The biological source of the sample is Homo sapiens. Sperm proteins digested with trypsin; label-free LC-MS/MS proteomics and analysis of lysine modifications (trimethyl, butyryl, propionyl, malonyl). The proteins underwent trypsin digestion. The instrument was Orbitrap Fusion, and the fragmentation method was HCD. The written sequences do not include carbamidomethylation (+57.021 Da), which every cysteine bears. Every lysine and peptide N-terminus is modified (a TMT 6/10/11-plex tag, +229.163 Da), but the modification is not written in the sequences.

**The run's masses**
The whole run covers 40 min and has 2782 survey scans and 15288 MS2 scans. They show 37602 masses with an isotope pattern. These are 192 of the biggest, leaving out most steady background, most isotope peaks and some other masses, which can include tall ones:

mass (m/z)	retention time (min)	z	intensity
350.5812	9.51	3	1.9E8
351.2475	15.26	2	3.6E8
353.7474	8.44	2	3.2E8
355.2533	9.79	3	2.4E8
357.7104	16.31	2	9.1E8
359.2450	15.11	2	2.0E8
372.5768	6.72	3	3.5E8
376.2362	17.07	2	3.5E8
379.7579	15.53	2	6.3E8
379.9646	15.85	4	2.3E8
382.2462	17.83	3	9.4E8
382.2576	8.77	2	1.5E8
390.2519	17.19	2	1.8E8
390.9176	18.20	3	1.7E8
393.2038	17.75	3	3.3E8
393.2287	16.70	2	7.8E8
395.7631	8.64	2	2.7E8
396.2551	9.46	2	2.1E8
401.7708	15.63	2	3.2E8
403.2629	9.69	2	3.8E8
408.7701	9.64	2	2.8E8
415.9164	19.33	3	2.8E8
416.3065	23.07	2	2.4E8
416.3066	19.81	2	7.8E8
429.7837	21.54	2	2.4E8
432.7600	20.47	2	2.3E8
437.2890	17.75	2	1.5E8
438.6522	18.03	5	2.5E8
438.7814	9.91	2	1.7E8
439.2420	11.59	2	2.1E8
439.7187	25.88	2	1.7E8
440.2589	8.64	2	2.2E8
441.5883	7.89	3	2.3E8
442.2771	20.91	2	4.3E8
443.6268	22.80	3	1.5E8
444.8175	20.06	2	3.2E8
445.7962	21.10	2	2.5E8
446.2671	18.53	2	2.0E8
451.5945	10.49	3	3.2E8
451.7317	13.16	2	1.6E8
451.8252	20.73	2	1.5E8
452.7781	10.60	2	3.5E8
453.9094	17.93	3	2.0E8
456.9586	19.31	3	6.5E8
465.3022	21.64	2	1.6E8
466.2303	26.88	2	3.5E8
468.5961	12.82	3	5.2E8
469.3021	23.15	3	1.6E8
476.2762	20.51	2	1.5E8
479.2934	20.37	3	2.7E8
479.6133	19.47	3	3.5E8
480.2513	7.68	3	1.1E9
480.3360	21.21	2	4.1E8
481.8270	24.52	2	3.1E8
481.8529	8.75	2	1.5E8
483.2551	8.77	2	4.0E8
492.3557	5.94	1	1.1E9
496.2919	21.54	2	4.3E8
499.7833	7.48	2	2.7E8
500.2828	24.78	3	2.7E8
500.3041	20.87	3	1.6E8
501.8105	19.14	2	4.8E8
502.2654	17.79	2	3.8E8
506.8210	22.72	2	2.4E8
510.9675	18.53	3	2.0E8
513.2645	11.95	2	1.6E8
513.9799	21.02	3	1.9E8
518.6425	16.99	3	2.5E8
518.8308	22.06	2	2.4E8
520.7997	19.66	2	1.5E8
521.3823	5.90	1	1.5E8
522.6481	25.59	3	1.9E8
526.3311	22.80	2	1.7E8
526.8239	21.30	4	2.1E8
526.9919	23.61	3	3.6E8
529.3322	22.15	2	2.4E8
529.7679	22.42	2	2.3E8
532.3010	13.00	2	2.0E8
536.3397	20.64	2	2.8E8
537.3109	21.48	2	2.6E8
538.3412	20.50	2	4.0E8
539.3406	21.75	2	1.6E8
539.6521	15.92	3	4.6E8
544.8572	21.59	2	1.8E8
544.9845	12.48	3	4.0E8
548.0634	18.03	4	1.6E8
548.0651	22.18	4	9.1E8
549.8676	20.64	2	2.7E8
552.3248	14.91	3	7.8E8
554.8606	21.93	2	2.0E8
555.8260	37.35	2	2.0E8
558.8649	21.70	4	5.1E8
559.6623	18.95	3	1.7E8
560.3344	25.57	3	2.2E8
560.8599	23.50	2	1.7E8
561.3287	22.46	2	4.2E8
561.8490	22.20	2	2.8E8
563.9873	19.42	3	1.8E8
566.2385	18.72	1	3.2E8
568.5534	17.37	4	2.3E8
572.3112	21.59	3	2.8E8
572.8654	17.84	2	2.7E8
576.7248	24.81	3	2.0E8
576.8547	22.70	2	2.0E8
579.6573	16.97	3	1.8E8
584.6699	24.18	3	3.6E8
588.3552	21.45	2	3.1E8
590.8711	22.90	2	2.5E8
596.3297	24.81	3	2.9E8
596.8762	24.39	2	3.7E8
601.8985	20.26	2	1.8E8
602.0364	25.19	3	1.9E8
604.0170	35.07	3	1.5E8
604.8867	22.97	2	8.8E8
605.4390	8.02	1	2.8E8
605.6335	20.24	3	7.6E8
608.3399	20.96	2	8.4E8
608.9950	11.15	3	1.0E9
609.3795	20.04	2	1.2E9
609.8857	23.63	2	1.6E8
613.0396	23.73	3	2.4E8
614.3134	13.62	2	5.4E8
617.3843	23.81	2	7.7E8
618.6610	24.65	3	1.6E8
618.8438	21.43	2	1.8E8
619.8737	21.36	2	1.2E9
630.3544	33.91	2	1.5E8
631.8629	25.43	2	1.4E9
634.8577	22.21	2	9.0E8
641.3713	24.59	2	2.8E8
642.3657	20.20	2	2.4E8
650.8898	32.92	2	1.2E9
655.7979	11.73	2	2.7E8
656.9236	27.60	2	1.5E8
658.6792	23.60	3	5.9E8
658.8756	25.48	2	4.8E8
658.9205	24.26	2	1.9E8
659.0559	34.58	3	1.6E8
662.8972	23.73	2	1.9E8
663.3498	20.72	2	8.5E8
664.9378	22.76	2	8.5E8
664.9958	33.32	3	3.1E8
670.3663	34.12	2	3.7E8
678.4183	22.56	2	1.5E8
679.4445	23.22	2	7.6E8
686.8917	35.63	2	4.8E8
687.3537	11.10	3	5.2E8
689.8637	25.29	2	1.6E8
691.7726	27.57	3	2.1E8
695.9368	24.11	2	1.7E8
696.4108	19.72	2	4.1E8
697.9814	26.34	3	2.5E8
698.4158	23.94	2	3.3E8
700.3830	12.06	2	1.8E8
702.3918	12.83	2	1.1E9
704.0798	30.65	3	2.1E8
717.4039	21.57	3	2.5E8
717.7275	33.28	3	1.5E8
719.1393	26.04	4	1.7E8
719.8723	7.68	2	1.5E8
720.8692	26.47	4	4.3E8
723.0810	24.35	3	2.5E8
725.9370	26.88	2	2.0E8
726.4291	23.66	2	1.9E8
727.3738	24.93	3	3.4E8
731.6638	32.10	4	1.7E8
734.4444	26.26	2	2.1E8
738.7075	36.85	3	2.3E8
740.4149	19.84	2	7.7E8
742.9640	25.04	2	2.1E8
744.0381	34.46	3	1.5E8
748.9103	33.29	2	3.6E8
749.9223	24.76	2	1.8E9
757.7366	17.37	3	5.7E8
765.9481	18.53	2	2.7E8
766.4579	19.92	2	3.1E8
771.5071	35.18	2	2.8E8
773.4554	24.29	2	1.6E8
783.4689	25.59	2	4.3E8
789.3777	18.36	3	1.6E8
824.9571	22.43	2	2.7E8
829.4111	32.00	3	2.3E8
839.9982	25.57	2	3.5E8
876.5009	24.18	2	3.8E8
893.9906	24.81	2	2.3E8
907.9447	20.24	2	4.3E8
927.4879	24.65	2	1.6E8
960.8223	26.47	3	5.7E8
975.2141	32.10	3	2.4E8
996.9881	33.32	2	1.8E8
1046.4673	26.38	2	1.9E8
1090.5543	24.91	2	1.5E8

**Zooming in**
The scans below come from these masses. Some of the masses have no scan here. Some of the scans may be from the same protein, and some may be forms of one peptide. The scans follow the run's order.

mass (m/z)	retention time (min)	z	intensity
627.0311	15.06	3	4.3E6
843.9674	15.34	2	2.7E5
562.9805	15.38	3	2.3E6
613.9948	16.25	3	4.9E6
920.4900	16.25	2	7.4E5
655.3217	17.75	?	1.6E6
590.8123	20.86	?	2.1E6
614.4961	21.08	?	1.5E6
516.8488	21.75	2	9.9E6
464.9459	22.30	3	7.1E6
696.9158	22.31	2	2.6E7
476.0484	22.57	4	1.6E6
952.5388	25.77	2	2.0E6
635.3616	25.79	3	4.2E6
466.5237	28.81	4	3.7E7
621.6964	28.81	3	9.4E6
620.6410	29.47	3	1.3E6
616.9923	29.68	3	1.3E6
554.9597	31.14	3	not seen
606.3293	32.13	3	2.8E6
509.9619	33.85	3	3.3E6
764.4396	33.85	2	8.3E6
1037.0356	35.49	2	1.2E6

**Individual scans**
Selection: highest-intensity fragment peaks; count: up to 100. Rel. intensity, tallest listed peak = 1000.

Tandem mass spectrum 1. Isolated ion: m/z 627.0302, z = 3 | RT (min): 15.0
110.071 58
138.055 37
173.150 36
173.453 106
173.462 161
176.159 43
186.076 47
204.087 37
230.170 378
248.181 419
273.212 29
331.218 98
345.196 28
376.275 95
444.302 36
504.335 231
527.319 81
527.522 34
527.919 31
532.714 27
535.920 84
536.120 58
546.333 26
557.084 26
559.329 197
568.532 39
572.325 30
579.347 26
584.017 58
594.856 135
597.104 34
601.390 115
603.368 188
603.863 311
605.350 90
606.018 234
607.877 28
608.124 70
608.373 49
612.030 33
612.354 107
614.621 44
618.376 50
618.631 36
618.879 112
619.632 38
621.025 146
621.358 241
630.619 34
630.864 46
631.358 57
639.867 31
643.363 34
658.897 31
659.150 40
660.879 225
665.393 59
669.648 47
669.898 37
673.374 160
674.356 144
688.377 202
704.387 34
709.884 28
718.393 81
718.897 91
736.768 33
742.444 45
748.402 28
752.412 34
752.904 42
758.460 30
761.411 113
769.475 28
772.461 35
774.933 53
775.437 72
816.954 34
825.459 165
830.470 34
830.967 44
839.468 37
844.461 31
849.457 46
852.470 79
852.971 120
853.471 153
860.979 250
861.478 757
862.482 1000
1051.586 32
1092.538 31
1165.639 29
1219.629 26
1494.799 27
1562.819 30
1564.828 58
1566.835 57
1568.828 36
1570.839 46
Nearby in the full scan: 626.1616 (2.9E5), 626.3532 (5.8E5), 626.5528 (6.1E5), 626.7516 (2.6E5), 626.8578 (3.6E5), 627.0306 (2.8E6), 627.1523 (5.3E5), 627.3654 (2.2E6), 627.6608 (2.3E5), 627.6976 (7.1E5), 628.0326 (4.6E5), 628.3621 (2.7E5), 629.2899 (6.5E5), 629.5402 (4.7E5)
Top hit: TLN(deam)DKTENQK 0.98
From: Leucine zipper transcription factor-like protein 1 (LZTFL1, Q9NQ48)
Annotation:
376.28  y1+
504.34  y2+
618.38  y3+
603.37  y6++
660.88  y7++
718.39  y8++
774.93  y9++
331.22  b1+
444.30  b2+
559.33  b3+
674.36  b4+
631.36  b7++
688.38  b8++
752.41  b9++
594.86  y6-NH3++
709.88  y8-NH3++
621.03  precursor-H2O+++
621.36  precursor-NH3+++
230.17  intact tag
718.90  y8++ isotope
775.44  y9++ isotope

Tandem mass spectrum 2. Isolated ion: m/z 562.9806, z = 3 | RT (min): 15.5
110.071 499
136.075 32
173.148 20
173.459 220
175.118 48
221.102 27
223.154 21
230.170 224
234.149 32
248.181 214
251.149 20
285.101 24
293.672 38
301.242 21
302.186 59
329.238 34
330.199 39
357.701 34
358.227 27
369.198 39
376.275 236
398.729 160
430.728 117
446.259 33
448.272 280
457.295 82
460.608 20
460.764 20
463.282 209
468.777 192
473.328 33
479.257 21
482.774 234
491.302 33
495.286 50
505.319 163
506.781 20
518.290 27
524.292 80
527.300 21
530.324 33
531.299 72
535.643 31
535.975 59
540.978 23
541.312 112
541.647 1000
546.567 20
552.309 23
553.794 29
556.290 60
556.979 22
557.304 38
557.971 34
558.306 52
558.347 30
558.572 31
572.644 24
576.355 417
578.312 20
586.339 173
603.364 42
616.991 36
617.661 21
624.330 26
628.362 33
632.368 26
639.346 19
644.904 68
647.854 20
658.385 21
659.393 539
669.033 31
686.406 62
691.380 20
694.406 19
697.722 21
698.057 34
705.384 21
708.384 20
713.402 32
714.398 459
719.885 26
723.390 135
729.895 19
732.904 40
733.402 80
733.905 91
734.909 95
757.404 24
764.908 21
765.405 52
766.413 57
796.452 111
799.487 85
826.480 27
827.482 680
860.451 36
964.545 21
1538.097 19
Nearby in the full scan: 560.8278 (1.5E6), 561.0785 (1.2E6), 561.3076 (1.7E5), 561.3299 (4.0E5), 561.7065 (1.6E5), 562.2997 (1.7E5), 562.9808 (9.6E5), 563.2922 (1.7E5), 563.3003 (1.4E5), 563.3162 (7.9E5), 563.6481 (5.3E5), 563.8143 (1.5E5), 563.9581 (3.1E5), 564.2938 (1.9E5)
Top hit: VQEQLHM(ox)AEK 0.99
From: Leucine zipper transcription factor-like protein 1 (LZTFL1, Q9NQ48)
Annotation:
376.28  y1+
505.32  y2+
576.36  y3+
723.39  y4+
860.45  y5+
430.73  y5++
329.24  b1+
457.30  b2+
586.34  b3+
714.40  b4+
827.48  b5+
964.55  b6+
482.77  b6++
556.29  b7++
659.39  y4-CH4SO+
705.38  y4-H2O+
796.45  y5-CH4SO+
398.73  y5-CH4SO++
301.24  a1+
558.35  a3+
686.41  a4+
799.49  a5+
541.65  precursor-CH4SO+++
556.98  precursor-H2O+++
557.30  precursor-NH3+++
110.07  Imm-H
230.17  intact tag

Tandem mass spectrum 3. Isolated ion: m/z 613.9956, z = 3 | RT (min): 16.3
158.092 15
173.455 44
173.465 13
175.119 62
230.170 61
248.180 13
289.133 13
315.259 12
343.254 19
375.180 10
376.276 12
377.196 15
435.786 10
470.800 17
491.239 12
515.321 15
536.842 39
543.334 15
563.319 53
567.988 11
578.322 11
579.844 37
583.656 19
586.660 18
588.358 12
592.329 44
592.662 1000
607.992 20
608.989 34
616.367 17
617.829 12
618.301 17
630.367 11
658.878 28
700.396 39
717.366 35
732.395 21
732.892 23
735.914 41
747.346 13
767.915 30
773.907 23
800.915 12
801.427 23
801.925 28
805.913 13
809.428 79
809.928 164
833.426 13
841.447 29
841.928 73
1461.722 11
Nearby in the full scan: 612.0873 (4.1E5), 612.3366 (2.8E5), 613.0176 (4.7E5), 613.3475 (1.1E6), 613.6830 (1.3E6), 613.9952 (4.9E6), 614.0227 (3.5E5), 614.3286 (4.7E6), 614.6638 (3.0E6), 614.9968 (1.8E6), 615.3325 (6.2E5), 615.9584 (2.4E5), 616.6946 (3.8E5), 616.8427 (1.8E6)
Top hit: LAEKEETGM(ox)AMR 0.90
From: Protein-glutamine gamma-glutamyltransferase 2 (TGM2, P21980)
Annotation:
175.12  y1+
377.20  y3+
343.25  b1+
543.33  b3+
515.32  b5++
579.84  b6++
630.37  b7++
658.88  b8++
732.40  b9++
767.92  b10++
833.43  b11++
158.09  y1-NH3+
289.13  y2-NH3+
618.30  y6-CH4SO+
747.35  y7-CH4SO+
315.26  a1+
592.66  precursor-CH4SO+++
607.99  precursor-H2O+++
230.17  intact tag
732.89  b9++ isotope

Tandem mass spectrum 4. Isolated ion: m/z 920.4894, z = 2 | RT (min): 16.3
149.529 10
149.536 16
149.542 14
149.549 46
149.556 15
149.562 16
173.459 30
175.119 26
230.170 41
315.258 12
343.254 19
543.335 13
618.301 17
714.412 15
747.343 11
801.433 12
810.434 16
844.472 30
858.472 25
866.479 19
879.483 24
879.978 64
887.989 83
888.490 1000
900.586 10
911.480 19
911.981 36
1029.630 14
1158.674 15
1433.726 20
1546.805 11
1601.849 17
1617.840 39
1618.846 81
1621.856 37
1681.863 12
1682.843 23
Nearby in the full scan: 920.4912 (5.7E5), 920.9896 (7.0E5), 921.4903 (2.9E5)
Same neutral mass as scan 3, in a different charge state and at about the same time. A modification may sit on another residue here, which would move the fragments between the two sites. Shared peaks include that scan's b1+, b3+ and y1+.
Top hit: LAEKEETGMAM(ox)R 0.50 or LAEKEETGM(ox)AMR 0.40
The doubt is over which residue is modified.
From: Protein-glutamine gamma-glutamyltransferase 2 (TGM2, P21980)
Annotation for the leading candidate:
175.12  y1+
343.25  b1+
543.34  b3+
900.59  b4+
1029.63  b5+
1158.67  b6+
618.30  y6-CH4SO+
747.34  y7-CH4SO+
1433.73  y11-CH4SO+
1601.85  b11-CH4SO+
315.26  a1+
888.49  precursor-CH4SO++
911.48  precursor-H2O++
911.98  precursor-NH3++
230.17  intact tag

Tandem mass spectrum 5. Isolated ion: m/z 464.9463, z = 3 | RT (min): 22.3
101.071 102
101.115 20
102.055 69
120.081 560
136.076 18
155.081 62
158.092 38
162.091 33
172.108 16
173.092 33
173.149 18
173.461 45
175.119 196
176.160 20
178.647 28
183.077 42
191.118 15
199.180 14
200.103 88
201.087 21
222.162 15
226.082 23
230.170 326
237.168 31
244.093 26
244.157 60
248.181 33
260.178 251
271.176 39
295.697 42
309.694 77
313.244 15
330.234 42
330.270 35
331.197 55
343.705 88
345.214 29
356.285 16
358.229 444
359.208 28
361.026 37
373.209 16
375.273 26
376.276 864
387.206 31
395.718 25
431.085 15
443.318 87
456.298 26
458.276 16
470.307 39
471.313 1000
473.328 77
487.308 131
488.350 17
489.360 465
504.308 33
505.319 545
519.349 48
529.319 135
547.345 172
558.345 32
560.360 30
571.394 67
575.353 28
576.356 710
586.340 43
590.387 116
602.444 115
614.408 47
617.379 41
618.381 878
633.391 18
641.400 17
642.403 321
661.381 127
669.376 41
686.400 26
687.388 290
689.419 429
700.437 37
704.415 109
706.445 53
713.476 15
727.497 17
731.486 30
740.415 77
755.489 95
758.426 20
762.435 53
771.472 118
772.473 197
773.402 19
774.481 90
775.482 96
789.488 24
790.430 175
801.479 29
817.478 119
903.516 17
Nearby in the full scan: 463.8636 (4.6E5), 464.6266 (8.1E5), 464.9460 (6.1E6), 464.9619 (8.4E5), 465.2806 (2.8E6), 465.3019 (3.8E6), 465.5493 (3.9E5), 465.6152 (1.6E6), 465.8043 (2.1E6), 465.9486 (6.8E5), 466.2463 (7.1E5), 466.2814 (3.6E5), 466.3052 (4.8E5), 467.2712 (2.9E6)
Top hit: QLFAQAEK 0.99
From: Leucine zipper transcription factor-like protein 1 (LZTFL1, Q9NQ48)
Annotation:
376.28  y1+
505.32  y2+
576.36  y3+
704.42  y4+
358.23  b1+
471.31  b2+
618.38  b3+
689.42  b4+
817.48  b5+
487.31  y2-H2O+
244.16  y2-H2O++
558.35  y3-H2O+
686.40  y4-H2O+
687.39  y4-NH3+
343.71  y4-H2O++
758.43  y5-NH3+
330.23  a1+
443.32  a2+
590.39  a3+
172.11  int AQ-CO
173.09  int AE-CO
183.08  int AE-H2O
200.10  int AQ
201.09  int AE
101.07  Imm-Q
102.06  Imm-E
120.08  Imm-F
230.17  intact tag

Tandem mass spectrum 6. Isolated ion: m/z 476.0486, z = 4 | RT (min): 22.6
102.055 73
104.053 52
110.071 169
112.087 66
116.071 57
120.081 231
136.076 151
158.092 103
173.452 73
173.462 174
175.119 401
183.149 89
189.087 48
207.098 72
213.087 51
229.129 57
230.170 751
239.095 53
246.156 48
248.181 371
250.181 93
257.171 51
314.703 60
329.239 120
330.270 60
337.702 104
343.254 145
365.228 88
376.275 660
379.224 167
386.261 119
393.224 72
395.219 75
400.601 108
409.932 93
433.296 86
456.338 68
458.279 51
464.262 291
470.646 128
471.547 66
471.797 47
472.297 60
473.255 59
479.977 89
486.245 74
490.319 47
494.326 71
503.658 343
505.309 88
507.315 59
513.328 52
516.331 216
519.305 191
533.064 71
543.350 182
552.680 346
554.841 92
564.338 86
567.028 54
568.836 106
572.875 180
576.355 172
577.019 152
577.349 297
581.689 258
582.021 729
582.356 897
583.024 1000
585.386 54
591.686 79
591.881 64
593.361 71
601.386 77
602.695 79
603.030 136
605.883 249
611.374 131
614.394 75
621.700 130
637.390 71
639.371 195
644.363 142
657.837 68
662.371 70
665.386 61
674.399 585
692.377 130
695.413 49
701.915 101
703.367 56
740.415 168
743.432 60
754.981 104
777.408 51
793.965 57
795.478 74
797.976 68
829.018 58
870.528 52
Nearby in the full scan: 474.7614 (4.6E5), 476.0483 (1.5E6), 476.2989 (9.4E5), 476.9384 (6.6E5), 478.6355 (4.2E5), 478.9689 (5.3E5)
Top hit: LREELKPIAFAR 0.99
From: Lipoamide acyltransferase component of branched-chain alpha-keto acid dehydrogenase complex, mitochondrial (DBT, P11182)
Annotation:
175.12  y1+
246.16  y2+
393.22  y3+
464.26  y4+
577.35  y5+
674.40  y6+
337.70  y6++
516.33  y7++
572.88  y8++
637.39  y9++
701.92  y10++
343.25  b1+
250.18  b2++
314.70  b3++
379.22  b4++
870.53  b5+
614.39  b6++
409.93  b6+++
479.98  b8+++
754.98  b9++
503.66  b9+++
552.68  b10+++
576.36  b11+++
158.09  y1-NH3+
229.13  y2-NH3+
611.37  b3-NH3+
740.42  b4-NH3+
605.88  b6-NH3++
471.55  precursor-H2O++++
471.80  precursor-NH3++++
102.06  Imm-E
112.09  Imm-R-NH3
120.08  Imm-F
230.17  intact tag

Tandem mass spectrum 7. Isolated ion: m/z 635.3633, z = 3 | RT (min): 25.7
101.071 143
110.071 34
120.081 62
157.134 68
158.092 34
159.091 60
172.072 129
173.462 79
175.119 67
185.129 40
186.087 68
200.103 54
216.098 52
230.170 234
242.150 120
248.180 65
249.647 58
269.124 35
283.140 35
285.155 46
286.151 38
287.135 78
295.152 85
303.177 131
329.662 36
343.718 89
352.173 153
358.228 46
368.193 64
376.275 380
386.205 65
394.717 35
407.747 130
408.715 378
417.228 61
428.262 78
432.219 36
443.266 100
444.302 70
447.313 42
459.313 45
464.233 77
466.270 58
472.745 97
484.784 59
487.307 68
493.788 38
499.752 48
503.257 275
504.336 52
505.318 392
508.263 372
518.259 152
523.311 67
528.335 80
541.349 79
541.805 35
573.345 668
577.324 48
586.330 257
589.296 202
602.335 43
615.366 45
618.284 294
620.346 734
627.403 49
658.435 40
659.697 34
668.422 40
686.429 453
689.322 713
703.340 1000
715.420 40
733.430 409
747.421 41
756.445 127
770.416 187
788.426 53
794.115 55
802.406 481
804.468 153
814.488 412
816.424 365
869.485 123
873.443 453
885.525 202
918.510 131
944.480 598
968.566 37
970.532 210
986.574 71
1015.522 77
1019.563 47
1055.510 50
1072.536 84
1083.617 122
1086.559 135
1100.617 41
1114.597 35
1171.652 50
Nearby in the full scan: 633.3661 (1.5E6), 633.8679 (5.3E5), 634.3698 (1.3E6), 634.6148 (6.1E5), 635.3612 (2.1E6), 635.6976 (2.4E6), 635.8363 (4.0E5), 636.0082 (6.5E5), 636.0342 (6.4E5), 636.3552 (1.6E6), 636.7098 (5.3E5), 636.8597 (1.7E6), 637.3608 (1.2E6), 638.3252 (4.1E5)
Top hit: TIEIQATNALDEK 0.99
From: Leucine zipper transcription factor-like protein 1 (LZTFL1, Q9NQ48)
Annotation:
376.28  y1+
505.32  y2+
620.35  y3+
733.43  y4+
804.47  y5+
918.51  y6+
1019.56  y7+
444.30  b2+
573.35  b3+
686.43  b4+
814.49  b5+
885.53  b6+
986.57  b7+
1100.62  b8+
1171.65  b9+
487.31  y2-H2O+
602.34  y3-H2O+
715.42  y4-H2O+
668.42  b4-H2O+
968.57  b7-H2O+
658.44  a4+
269.12  int ATN-H2O
287.14  int ATN
101.07  Imm-Q
230.17  intact tag
Probable second peptide in the scan: ALNVEWDTDQQK/3 at m/z 635.68, with y2+ 504.34, b3+ 528.34, b4+ 627.40, y4+ 747.42, b5+ 756.45

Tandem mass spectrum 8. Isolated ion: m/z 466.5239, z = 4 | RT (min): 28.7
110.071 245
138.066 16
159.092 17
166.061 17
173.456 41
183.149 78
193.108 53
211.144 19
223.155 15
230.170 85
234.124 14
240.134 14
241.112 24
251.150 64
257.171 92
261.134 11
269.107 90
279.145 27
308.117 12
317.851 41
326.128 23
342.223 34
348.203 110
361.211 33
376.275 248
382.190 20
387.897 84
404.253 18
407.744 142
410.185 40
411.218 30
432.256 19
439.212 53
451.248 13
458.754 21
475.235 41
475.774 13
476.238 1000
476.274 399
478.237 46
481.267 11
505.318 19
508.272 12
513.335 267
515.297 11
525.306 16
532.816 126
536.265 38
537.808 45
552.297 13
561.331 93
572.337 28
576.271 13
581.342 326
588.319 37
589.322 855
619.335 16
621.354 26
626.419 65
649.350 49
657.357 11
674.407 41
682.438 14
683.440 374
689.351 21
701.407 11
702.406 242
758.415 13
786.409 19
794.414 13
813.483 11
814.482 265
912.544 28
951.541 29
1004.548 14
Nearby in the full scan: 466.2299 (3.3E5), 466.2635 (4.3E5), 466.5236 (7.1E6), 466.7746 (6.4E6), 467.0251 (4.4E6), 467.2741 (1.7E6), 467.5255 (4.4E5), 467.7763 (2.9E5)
Top hit: MDLLPLHMGLHK 0.99
From: Protein-glutamine gamma-glutamyltransferase 2 (TGM2, P21980)
Annotation:
376.28  y1+
513.34  y2+
257.17  y2++
626.42  y3+
683.44  y4+
342.22  y4++
814.48  y5+
407.74  y5++
951.54  y6+
476.27  y6++
317.85  y6+++
532.82  y7++
581.34  y8++
387.90  y8+++
361.21  b1+
476.24  b2+
589.32  b3+
702.41  b4+
912.54  b6+
525.31  b7++
619.34  b9++
561.33  a3+
674.41  a4+
183.15  int LP-CO
211.14  int LP
223.16  int LH-CO
241.11  int HM-CO
251.15  int LH
269.11  int HM
326.13  int HMG
348.20  int PLH
382.19  int LHM
439.21  int LHMG
536.27  int PLHMG
649.35  int PLHMGL
110.07  Imm-H
230.17  intact tag

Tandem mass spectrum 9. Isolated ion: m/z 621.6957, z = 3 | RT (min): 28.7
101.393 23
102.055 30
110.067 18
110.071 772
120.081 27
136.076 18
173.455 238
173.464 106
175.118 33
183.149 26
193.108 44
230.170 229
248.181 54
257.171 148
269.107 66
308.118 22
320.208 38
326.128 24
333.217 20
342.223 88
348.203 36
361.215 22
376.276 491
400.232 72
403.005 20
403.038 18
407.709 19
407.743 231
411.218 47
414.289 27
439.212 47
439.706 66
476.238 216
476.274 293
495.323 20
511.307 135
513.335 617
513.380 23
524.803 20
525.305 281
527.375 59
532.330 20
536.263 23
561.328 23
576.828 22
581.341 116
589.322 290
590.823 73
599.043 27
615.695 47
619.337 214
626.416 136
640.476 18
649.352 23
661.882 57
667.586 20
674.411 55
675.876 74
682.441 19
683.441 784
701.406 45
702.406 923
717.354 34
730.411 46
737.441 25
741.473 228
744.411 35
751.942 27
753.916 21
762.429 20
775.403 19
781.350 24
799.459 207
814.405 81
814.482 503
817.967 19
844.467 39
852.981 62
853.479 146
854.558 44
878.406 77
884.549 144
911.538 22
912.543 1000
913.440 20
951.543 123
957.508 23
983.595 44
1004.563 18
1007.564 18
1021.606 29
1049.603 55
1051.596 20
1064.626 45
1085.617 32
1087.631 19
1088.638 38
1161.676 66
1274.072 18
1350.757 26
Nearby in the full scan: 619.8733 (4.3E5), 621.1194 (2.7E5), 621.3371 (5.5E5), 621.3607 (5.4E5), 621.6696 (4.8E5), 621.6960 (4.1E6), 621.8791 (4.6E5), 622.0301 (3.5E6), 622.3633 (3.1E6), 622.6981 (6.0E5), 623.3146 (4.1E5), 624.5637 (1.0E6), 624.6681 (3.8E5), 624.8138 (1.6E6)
The same neutral mass as scan 8, at another charge and at about the same time. The peaks in common include that scan's y3+, y4+, y4++, y5+, y5++, y6+, y6++ and y8++.
Top hit: MDLLPLHMGLHK 0.99
From: Protein-glutamine gamma-glutamyltransferase 2 (TGM2, P21980)
Annotation:
376.28  y1+
513.34  y2+
257.17  y2++
626.42  y3+
683.44  y4+
342.22  y4++
814.48  y5+
407.74  y5++
951.54  y6+
476.27  y6++
1064.63  y7+
1161.68  y8+
581.34  y8++
751.94  y11++
361.22  b1+
476.24  b2+
589.32  b3+
702.41  b4+
799.46  b5+
912.54  b6+
1049.60  b7+
525.31  b7++
590.82  b8++
619.34  b9++
1350.76  b10+
675.88  b10++
744.41  b11++
495.32  y2-H2O+
333.22  a1+
561.33  a3+
674.41  a4+
884.55  a6+
1021.61  a7+
615.70  precursor-H2O+++
269.11  int HM
326.13  int HMG
348.20  int PLH
439.21  int LHMG
536.26  int PLHMG
649.35  int PLHMGL
110.07  Imm-H
230.17  intact tag

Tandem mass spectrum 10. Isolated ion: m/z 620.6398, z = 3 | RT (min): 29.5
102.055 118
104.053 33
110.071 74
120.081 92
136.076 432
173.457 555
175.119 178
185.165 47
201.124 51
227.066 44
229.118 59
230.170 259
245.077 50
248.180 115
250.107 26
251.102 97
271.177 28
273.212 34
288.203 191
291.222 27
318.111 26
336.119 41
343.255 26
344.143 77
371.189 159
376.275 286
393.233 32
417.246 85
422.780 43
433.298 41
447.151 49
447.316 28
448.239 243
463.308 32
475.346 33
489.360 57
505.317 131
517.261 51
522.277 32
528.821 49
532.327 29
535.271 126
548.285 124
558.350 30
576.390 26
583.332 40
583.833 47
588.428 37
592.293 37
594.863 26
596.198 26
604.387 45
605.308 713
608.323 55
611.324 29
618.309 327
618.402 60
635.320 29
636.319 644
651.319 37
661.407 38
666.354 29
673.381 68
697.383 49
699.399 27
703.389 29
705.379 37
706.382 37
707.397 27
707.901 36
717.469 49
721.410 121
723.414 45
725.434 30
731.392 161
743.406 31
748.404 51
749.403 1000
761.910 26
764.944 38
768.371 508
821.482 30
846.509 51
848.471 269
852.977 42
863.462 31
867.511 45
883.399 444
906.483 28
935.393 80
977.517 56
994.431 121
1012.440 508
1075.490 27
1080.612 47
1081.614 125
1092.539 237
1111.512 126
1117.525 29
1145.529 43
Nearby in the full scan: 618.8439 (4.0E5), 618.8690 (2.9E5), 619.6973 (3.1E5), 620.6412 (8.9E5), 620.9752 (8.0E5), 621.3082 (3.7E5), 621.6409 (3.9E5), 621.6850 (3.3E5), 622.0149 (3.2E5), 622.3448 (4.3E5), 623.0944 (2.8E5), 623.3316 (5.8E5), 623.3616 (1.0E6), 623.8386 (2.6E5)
Top hit: W(diox)STLVEDYGMELR 0.90
From: 26S proteasome non-ATPase regulatory subunit 12 (PSMD12, O00232)
Annotation:
175.12  y1+
288.20  y2+
417.25  y3+
548.29  y4+
605.31  y5+
768.37  y6+
883.40  y7+
1012.44  y8+
1111.51  y9+
448.24  b1+
535.27  b2+
636.32  b3+
749.40  b4+
848.47  b5+
977.52  b6+
1092.54  b7+
271.18  y2-NH3+
994.43  y8-H2O+
517.26  b2-H2O+
618.31  b3-H2O+
731.39  b4-H2O+
608.32  a3+
721.41  a4+
201.12  int VE-CO
227.07  int ED-H2O
229.12  int VE
245.08  int ED
318.11  int GME
336.12  int DYG
344.14  int VED
102.06  Imm-E
104.05  Imm-M
136.08  Imm-Y
230.17  intact tag

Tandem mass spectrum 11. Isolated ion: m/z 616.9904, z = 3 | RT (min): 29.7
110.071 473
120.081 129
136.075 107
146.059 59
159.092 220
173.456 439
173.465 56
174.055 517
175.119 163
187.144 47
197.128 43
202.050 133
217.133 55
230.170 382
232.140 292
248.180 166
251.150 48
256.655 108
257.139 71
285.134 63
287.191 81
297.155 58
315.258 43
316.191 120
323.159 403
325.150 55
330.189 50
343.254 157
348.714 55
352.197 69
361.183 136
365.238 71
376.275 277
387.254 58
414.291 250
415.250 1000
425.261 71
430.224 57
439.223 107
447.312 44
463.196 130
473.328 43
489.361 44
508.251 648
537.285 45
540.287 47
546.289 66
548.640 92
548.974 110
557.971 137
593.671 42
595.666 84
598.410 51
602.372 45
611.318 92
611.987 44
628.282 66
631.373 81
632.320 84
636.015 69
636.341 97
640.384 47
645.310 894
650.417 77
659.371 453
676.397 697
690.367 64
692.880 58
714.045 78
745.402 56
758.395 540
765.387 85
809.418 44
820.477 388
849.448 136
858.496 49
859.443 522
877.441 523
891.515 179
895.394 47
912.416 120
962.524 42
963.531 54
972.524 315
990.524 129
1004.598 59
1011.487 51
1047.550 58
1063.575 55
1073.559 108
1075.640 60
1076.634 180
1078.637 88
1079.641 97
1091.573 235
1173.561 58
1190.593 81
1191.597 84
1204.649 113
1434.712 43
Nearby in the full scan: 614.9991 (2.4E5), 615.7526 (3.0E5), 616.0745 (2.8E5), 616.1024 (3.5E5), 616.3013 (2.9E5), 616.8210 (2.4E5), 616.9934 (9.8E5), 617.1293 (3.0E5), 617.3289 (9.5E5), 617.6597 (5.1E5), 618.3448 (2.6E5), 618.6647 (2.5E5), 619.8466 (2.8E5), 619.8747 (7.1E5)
Top hit: GQPFW(diox)LTLHFEGR 0.90
From: Protein-glutamine gamma-glutamyltransferase 2 (TGM2, P21980)
Annotation:
175.12  y1+
232.14  y2+
361.18  y3+
508.25  y4+
645.31  y5+
323.16  y5++
758.40  y6+
859.44  y7+
430.22  y7++
972.52  y8+
1190.59  y9+
1434.71  y11+
287.19  b1+
415.25  b2+
659.37  b4+
877.44  b5+
990.52  b6+
1091.57  b7+
1204.65  b8+
809.42  b11++
628.28  y5-NH3+
1173.56  y9-NH3+
1073.56  b7-H2O+
387.25  a2+
631.37  a4+
849.45  a5+
962.52  a6+
1063.58  a7+
611.32  precursor-NH3+++
251.15  int LH
257.14  int HF-CO
285.13  int HF
352.20  int TLH
463.20  int PFW(diox)
546.29  int W(diox)LTL
110.07  Imm-H
120.08  Imm-F
159.09  Imm-W
230.17  intact tag
1191.60  y9+ isotope

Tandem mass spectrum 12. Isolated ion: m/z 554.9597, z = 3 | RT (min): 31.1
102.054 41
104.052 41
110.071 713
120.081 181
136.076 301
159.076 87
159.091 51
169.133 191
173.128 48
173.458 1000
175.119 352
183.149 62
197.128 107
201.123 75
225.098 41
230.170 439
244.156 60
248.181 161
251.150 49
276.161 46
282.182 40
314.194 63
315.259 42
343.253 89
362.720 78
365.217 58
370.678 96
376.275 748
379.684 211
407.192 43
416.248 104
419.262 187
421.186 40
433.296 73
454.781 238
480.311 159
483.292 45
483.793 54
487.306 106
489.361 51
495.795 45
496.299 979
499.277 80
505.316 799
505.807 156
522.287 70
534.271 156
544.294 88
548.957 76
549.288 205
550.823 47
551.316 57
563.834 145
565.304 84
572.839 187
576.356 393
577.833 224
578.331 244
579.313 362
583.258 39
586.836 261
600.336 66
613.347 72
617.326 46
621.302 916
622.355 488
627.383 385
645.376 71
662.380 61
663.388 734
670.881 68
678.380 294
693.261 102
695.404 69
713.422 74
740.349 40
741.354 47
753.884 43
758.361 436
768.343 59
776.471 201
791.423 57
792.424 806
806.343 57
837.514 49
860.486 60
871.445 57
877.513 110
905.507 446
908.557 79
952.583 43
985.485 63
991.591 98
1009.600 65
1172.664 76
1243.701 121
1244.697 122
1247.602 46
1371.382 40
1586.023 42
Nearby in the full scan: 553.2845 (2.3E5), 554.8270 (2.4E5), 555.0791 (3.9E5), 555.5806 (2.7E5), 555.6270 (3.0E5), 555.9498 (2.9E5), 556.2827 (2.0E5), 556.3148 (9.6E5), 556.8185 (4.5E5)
Top hit: WYVNLHSLMDR 0.99
From: Endonuclease domain-containing 1 protein (ENDOD1, O94919)
Annotation:
175.12  y1+
421.19  y3+
534.27  y4+
621.30  y5+
758.36  y6+
379.68  y6++
871.45  y7+
985.49  y8+
416.25  b1+
579.31  b2+
678.38  b3+
792.42  b4+
905.51  b5+
565.30  b7++
740.35  y6-H2O+
370.68  y6-H2O++
551.32  a2+
877.51  a5+
548.96  precursor-H2O+++
549.29  precursor-NH3+++
104.05  Imm-M
110.07  Imm-H
136.08  Imm-Y
159.09  Imm-W
230.17  intact tag
Probable second peptide in the scan: IHFPLATYAPVISAEK/4 at m/z 554.58, with y1+ 376.28, b2+ 480.31, y2+ 505.32, y3+ 576.36, b3+ 627.38, y4+ 663.39, y5+ 776.47, b5+ 837.51, b6+ 908.56, b7+ 1009.60, b8+ 1172.66, b9+ 1243.70

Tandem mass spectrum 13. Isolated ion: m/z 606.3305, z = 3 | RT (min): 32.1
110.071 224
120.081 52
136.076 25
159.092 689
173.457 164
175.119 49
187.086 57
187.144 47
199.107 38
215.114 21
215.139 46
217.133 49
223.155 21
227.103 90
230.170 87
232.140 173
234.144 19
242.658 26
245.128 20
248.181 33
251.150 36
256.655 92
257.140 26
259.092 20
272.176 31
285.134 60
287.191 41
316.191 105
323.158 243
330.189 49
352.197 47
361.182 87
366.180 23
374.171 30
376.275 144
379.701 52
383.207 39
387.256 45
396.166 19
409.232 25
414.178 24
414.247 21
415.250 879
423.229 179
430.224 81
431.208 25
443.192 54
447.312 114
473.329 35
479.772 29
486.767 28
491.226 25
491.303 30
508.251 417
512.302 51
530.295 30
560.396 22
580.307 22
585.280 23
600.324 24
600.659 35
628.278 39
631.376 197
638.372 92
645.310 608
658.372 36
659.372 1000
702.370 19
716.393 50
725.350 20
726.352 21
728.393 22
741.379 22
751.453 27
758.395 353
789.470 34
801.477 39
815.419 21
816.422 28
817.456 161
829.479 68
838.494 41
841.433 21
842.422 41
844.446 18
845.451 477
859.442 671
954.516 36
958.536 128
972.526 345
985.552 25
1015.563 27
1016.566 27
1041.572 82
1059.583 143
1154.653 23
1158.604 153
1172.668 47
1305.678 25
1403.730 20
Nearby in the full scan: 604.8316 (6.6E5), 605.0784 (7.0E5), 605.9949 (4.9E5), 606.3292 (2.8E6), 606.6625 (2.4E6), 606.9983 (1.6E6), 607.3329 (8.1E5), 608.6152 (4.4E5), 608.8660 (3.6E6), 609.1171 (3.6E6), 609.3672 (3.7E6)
Against scan 11, this peptide measures about 31.98 Da lighter. Recurring here: scan 11's y3+, y4+, y5+, y5++, y6+, y7+, y7++ and y8+. Moved by the same mass: that scan's b5+ to 845.45, b6+ to 958.54, b7+ to 1059.58, b8+ to 1172.67, y9+ to 1158.60.
Top hit: GQPFWLTLHFEGR 0.99
From: Protein-glutamine gamma-glutamyltransferase 2 (TGM2, P21980)
Annotation:
175.12  y1+
232.14  y2+
361.18  y3+
508.25  y4+
645.31  y5+
323.16  y5++
758.40  y6+
379.70  y6++
859.44  y7+
430.22  y7++
972.53  y8+
486.77  y8++
1158.60  y9+
1305.68  y10+
287.19  b1+
415.25  b2+
512.30  b3+
659.37  b4+
845.45  b5+
958.54  b6+
1059.58  b7+
1172.67  b8+
215.11  y2-NH3+
491.23  y4-NH3+
628.28  y5-NH3+
841.43  y7-H2O+
842.42  y7-NH3+
954.52  y8-H2O+
1041.57  b7-H2O+
1154.65  b8-H2O+
387.26  a2+
631.38  a4+
817.46  a5+
600.32  precursor-H2O+++
187.14  int LT-CO
215.14  int LT
217.13  int PF-CO
223.16  int LH-CO
245.13  int PF
251.15  int LH
257.14  int HF-CO
285.13  int HF
352.20  int TLH
396.17  int HFE-H2O
414.18  int HFE
431.21  int PFW
110.07  Imm-H
120.08  Imm-F
159.09  Imm-W
230.17  intact tag
600.66  precursor-H2O+++ isotope

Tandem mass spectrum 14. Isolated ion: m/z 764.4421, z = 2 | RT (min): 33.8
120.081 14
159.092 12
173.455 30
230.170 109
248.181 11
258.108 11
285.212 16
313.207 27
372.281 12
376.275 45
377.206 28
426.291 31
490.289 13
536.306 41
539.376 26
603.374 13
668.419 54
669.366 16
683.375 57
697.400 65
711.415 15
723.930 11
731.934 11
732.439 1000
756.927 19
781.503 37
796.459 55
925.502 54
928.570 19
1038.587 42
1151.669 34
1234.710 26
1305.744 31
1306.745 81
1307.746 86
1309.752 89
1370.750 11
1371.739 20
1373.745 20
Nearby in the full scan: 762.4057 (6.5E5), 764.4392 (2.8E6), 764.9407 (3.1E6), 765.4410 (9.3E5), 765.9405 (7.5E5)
Top hit: M(ox)LLELFCK 0.99
From: Glutathione S-transferase omega-2 (GSTO2, Q9H4Y5)
Annotation:
376.28  y1+
536.31  y2+
683.38  y3+
796.46  y4+
925.50  y5+
1038.59  y6+
1151.67  y7+
377.21  b1+
490.29  b2+
603.37  b3+
426.29  b2-CH4SO+
539.38  b3-CH4SO+
668.42  b4-CH4SO+
781.50  b5-CH4SO+
928.57  b6-CH4SO+
732.44  precursor-CH4SO++
120.08  Imm-F
230.17  intact tag

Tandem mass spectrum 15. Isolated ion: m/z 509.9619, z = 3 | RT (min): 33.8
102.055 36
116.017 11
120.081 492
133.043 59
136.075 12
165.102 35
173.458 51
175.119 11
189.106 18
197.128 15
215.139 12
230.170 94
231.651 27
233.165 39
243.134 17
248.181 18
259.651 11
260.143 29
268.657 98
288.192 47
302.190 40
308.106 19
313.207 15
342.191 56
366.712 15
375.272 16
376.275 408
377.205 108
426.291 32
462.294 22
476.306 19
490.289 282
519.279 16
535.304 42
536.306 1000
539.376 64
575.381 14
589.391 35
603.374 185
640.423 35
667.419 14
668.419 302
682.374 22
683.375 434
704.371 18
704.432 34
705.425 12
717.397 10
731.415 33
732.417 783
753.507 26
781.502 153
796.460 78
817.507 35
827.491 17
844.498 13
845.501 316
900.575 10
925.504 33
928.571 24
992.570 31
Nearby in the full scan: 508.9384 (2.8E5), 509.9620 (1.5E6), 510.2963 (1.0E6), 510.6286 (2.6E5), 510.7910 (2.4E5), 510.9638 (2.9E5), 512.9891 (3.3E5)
Same neutral mass as scan 14, in a different charge state and at about the same time. Recurring here: scan 14's b1+, b2+, b3+, y1+, y2+, y3+, y4+ and y5+.
Top hit: M(ox)LLELFCK 0.99
From: Glutathione S-transferase omega-2 (GSTO2, Q9H4Y5)
Annotation:
376.28  y1+
536.31  y2+
268.66  y2++
683.38  y3+
342.19  y3++
796.46  y4+
925.50  y5+
377.21  b1+
490.29  b2+
603.37  b3+
732.42  b4+
845.50  b5+
992.57  b6+
519.28  y2-NH3+
260.14  y2-NH3++
426.29  b2-CH4SO+
539.38  b3-CH4SO+
668.42  b4-CH4SO+
781.50  b5-CH4SO+
827.49  b5-H2O+
928.57  b6-CH4SO+
462.29  a2+
575.38  a3+
817.51  a5+
215.14  int LE-CO
243.13  int LE
308.11  int FC
102.06  Imm-E
120.08  Imm-F
133.04  Imm-C(cam)
230.17  intact tag

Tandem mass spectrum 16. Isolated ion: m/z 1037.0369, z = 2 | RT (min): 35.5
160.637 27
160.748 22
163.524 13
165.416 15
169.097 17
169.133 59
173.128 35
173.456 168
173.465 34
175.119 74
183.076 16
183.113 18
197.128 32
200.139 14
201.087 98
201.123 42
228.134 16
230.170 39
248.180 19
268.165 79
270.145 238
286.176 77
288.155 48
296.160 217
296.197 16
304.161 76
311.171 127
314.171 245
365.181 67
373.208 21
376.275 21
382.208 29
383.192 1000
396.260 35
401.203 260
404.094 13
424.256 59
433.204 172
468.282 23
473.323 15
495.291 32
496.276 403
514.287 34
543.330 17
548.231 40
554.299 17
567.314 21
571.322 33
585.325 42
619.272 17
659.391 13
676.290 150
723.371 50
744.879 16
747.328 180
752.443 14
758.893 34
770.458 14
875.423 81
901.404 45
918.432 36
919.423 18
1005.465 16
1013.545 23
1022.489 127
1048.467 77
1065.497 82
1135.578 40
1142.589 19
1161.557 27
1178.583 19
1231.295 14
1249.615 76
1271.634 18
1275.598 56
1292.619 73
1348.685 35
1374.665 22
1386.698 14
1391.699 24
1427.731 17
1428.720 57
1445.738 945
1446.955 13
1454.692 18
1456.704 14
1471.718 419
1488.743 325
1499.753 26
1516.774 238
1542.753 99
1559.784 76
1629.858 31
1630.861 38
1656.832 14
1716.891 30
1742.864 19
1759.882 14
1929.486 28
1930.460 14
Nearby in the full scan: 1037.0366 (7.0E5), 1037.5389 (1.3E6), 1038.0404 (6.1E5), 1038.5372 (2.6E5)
Top hit: unassigned

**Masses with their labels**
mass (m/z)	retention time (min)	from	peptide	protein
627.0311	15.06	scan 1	TLN(deam)DKTENQK	LZTFL1
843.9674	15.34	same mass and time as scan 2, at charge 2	VQEQLHM(ox)AEK	LZTFL1
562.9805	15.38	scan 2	VQEQLHM(ox)AEK	LZTFL1
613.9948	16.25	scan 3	LAEKEETGM(ox)AMR	TGM2
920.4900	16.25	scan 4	LAEKEETGMAM(ox)R (site uncertain)	TGM2
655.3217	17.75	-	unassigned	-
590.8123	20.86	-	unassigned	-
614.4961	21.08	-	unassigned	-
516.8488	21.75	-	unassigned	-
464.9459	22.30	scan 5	QLFAQAEK	LZTFL1
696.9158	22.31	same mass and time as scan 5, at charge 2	QLFAQAEK	LZTFL1
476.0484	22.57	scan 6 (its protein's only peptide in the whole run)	LREELKPIAFAR	DBT (rests on one peptide)
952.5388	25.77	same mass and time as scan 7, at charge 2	TIEIQATNALDEK	LZTFL1
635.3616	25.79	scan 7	TIEIQATNALDEK	LZTFL1
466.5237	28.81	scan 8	MDLLPLHMGLHK	TGM2
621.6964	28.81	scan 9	MDLLPLHMGLHK	TGM2
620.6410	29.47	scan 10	W(diox)STLVEDYGMELR	PSMD12
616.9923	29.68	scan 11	GQPFW(diox)LTLHFEGR	TGM2
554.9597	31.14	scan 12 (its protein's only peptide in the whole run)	WYVNLHSLMDR	ENDOD1 (rests on one peptide)
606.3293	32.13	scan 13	GQPFWLTLHFEGR	TGM2
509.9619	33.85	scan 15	M(ox)LLELFCK	GSTO2
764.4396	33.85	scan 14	M(ox)LLELFCK	GSTO2
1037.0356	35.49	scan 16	unassigned	-

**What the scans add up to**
- Scans 1, 2, 5 and 7: 4 peptides of Leucine zipper transcription factor-like protein 1 (LZTFL1, Q9NQ48). These scans cover residues 86-93, 170-182, 225-234 and 250-259 of its 299 residues.
- Scans 3, 4, 8, 9, 11 and 13: 3 peptides of Protein-glutamine gamma-glutamyltransferase 2 (TGM2, P21980). These scans cover residues 36-48, 465-476 and 652-663 of its 687 residues.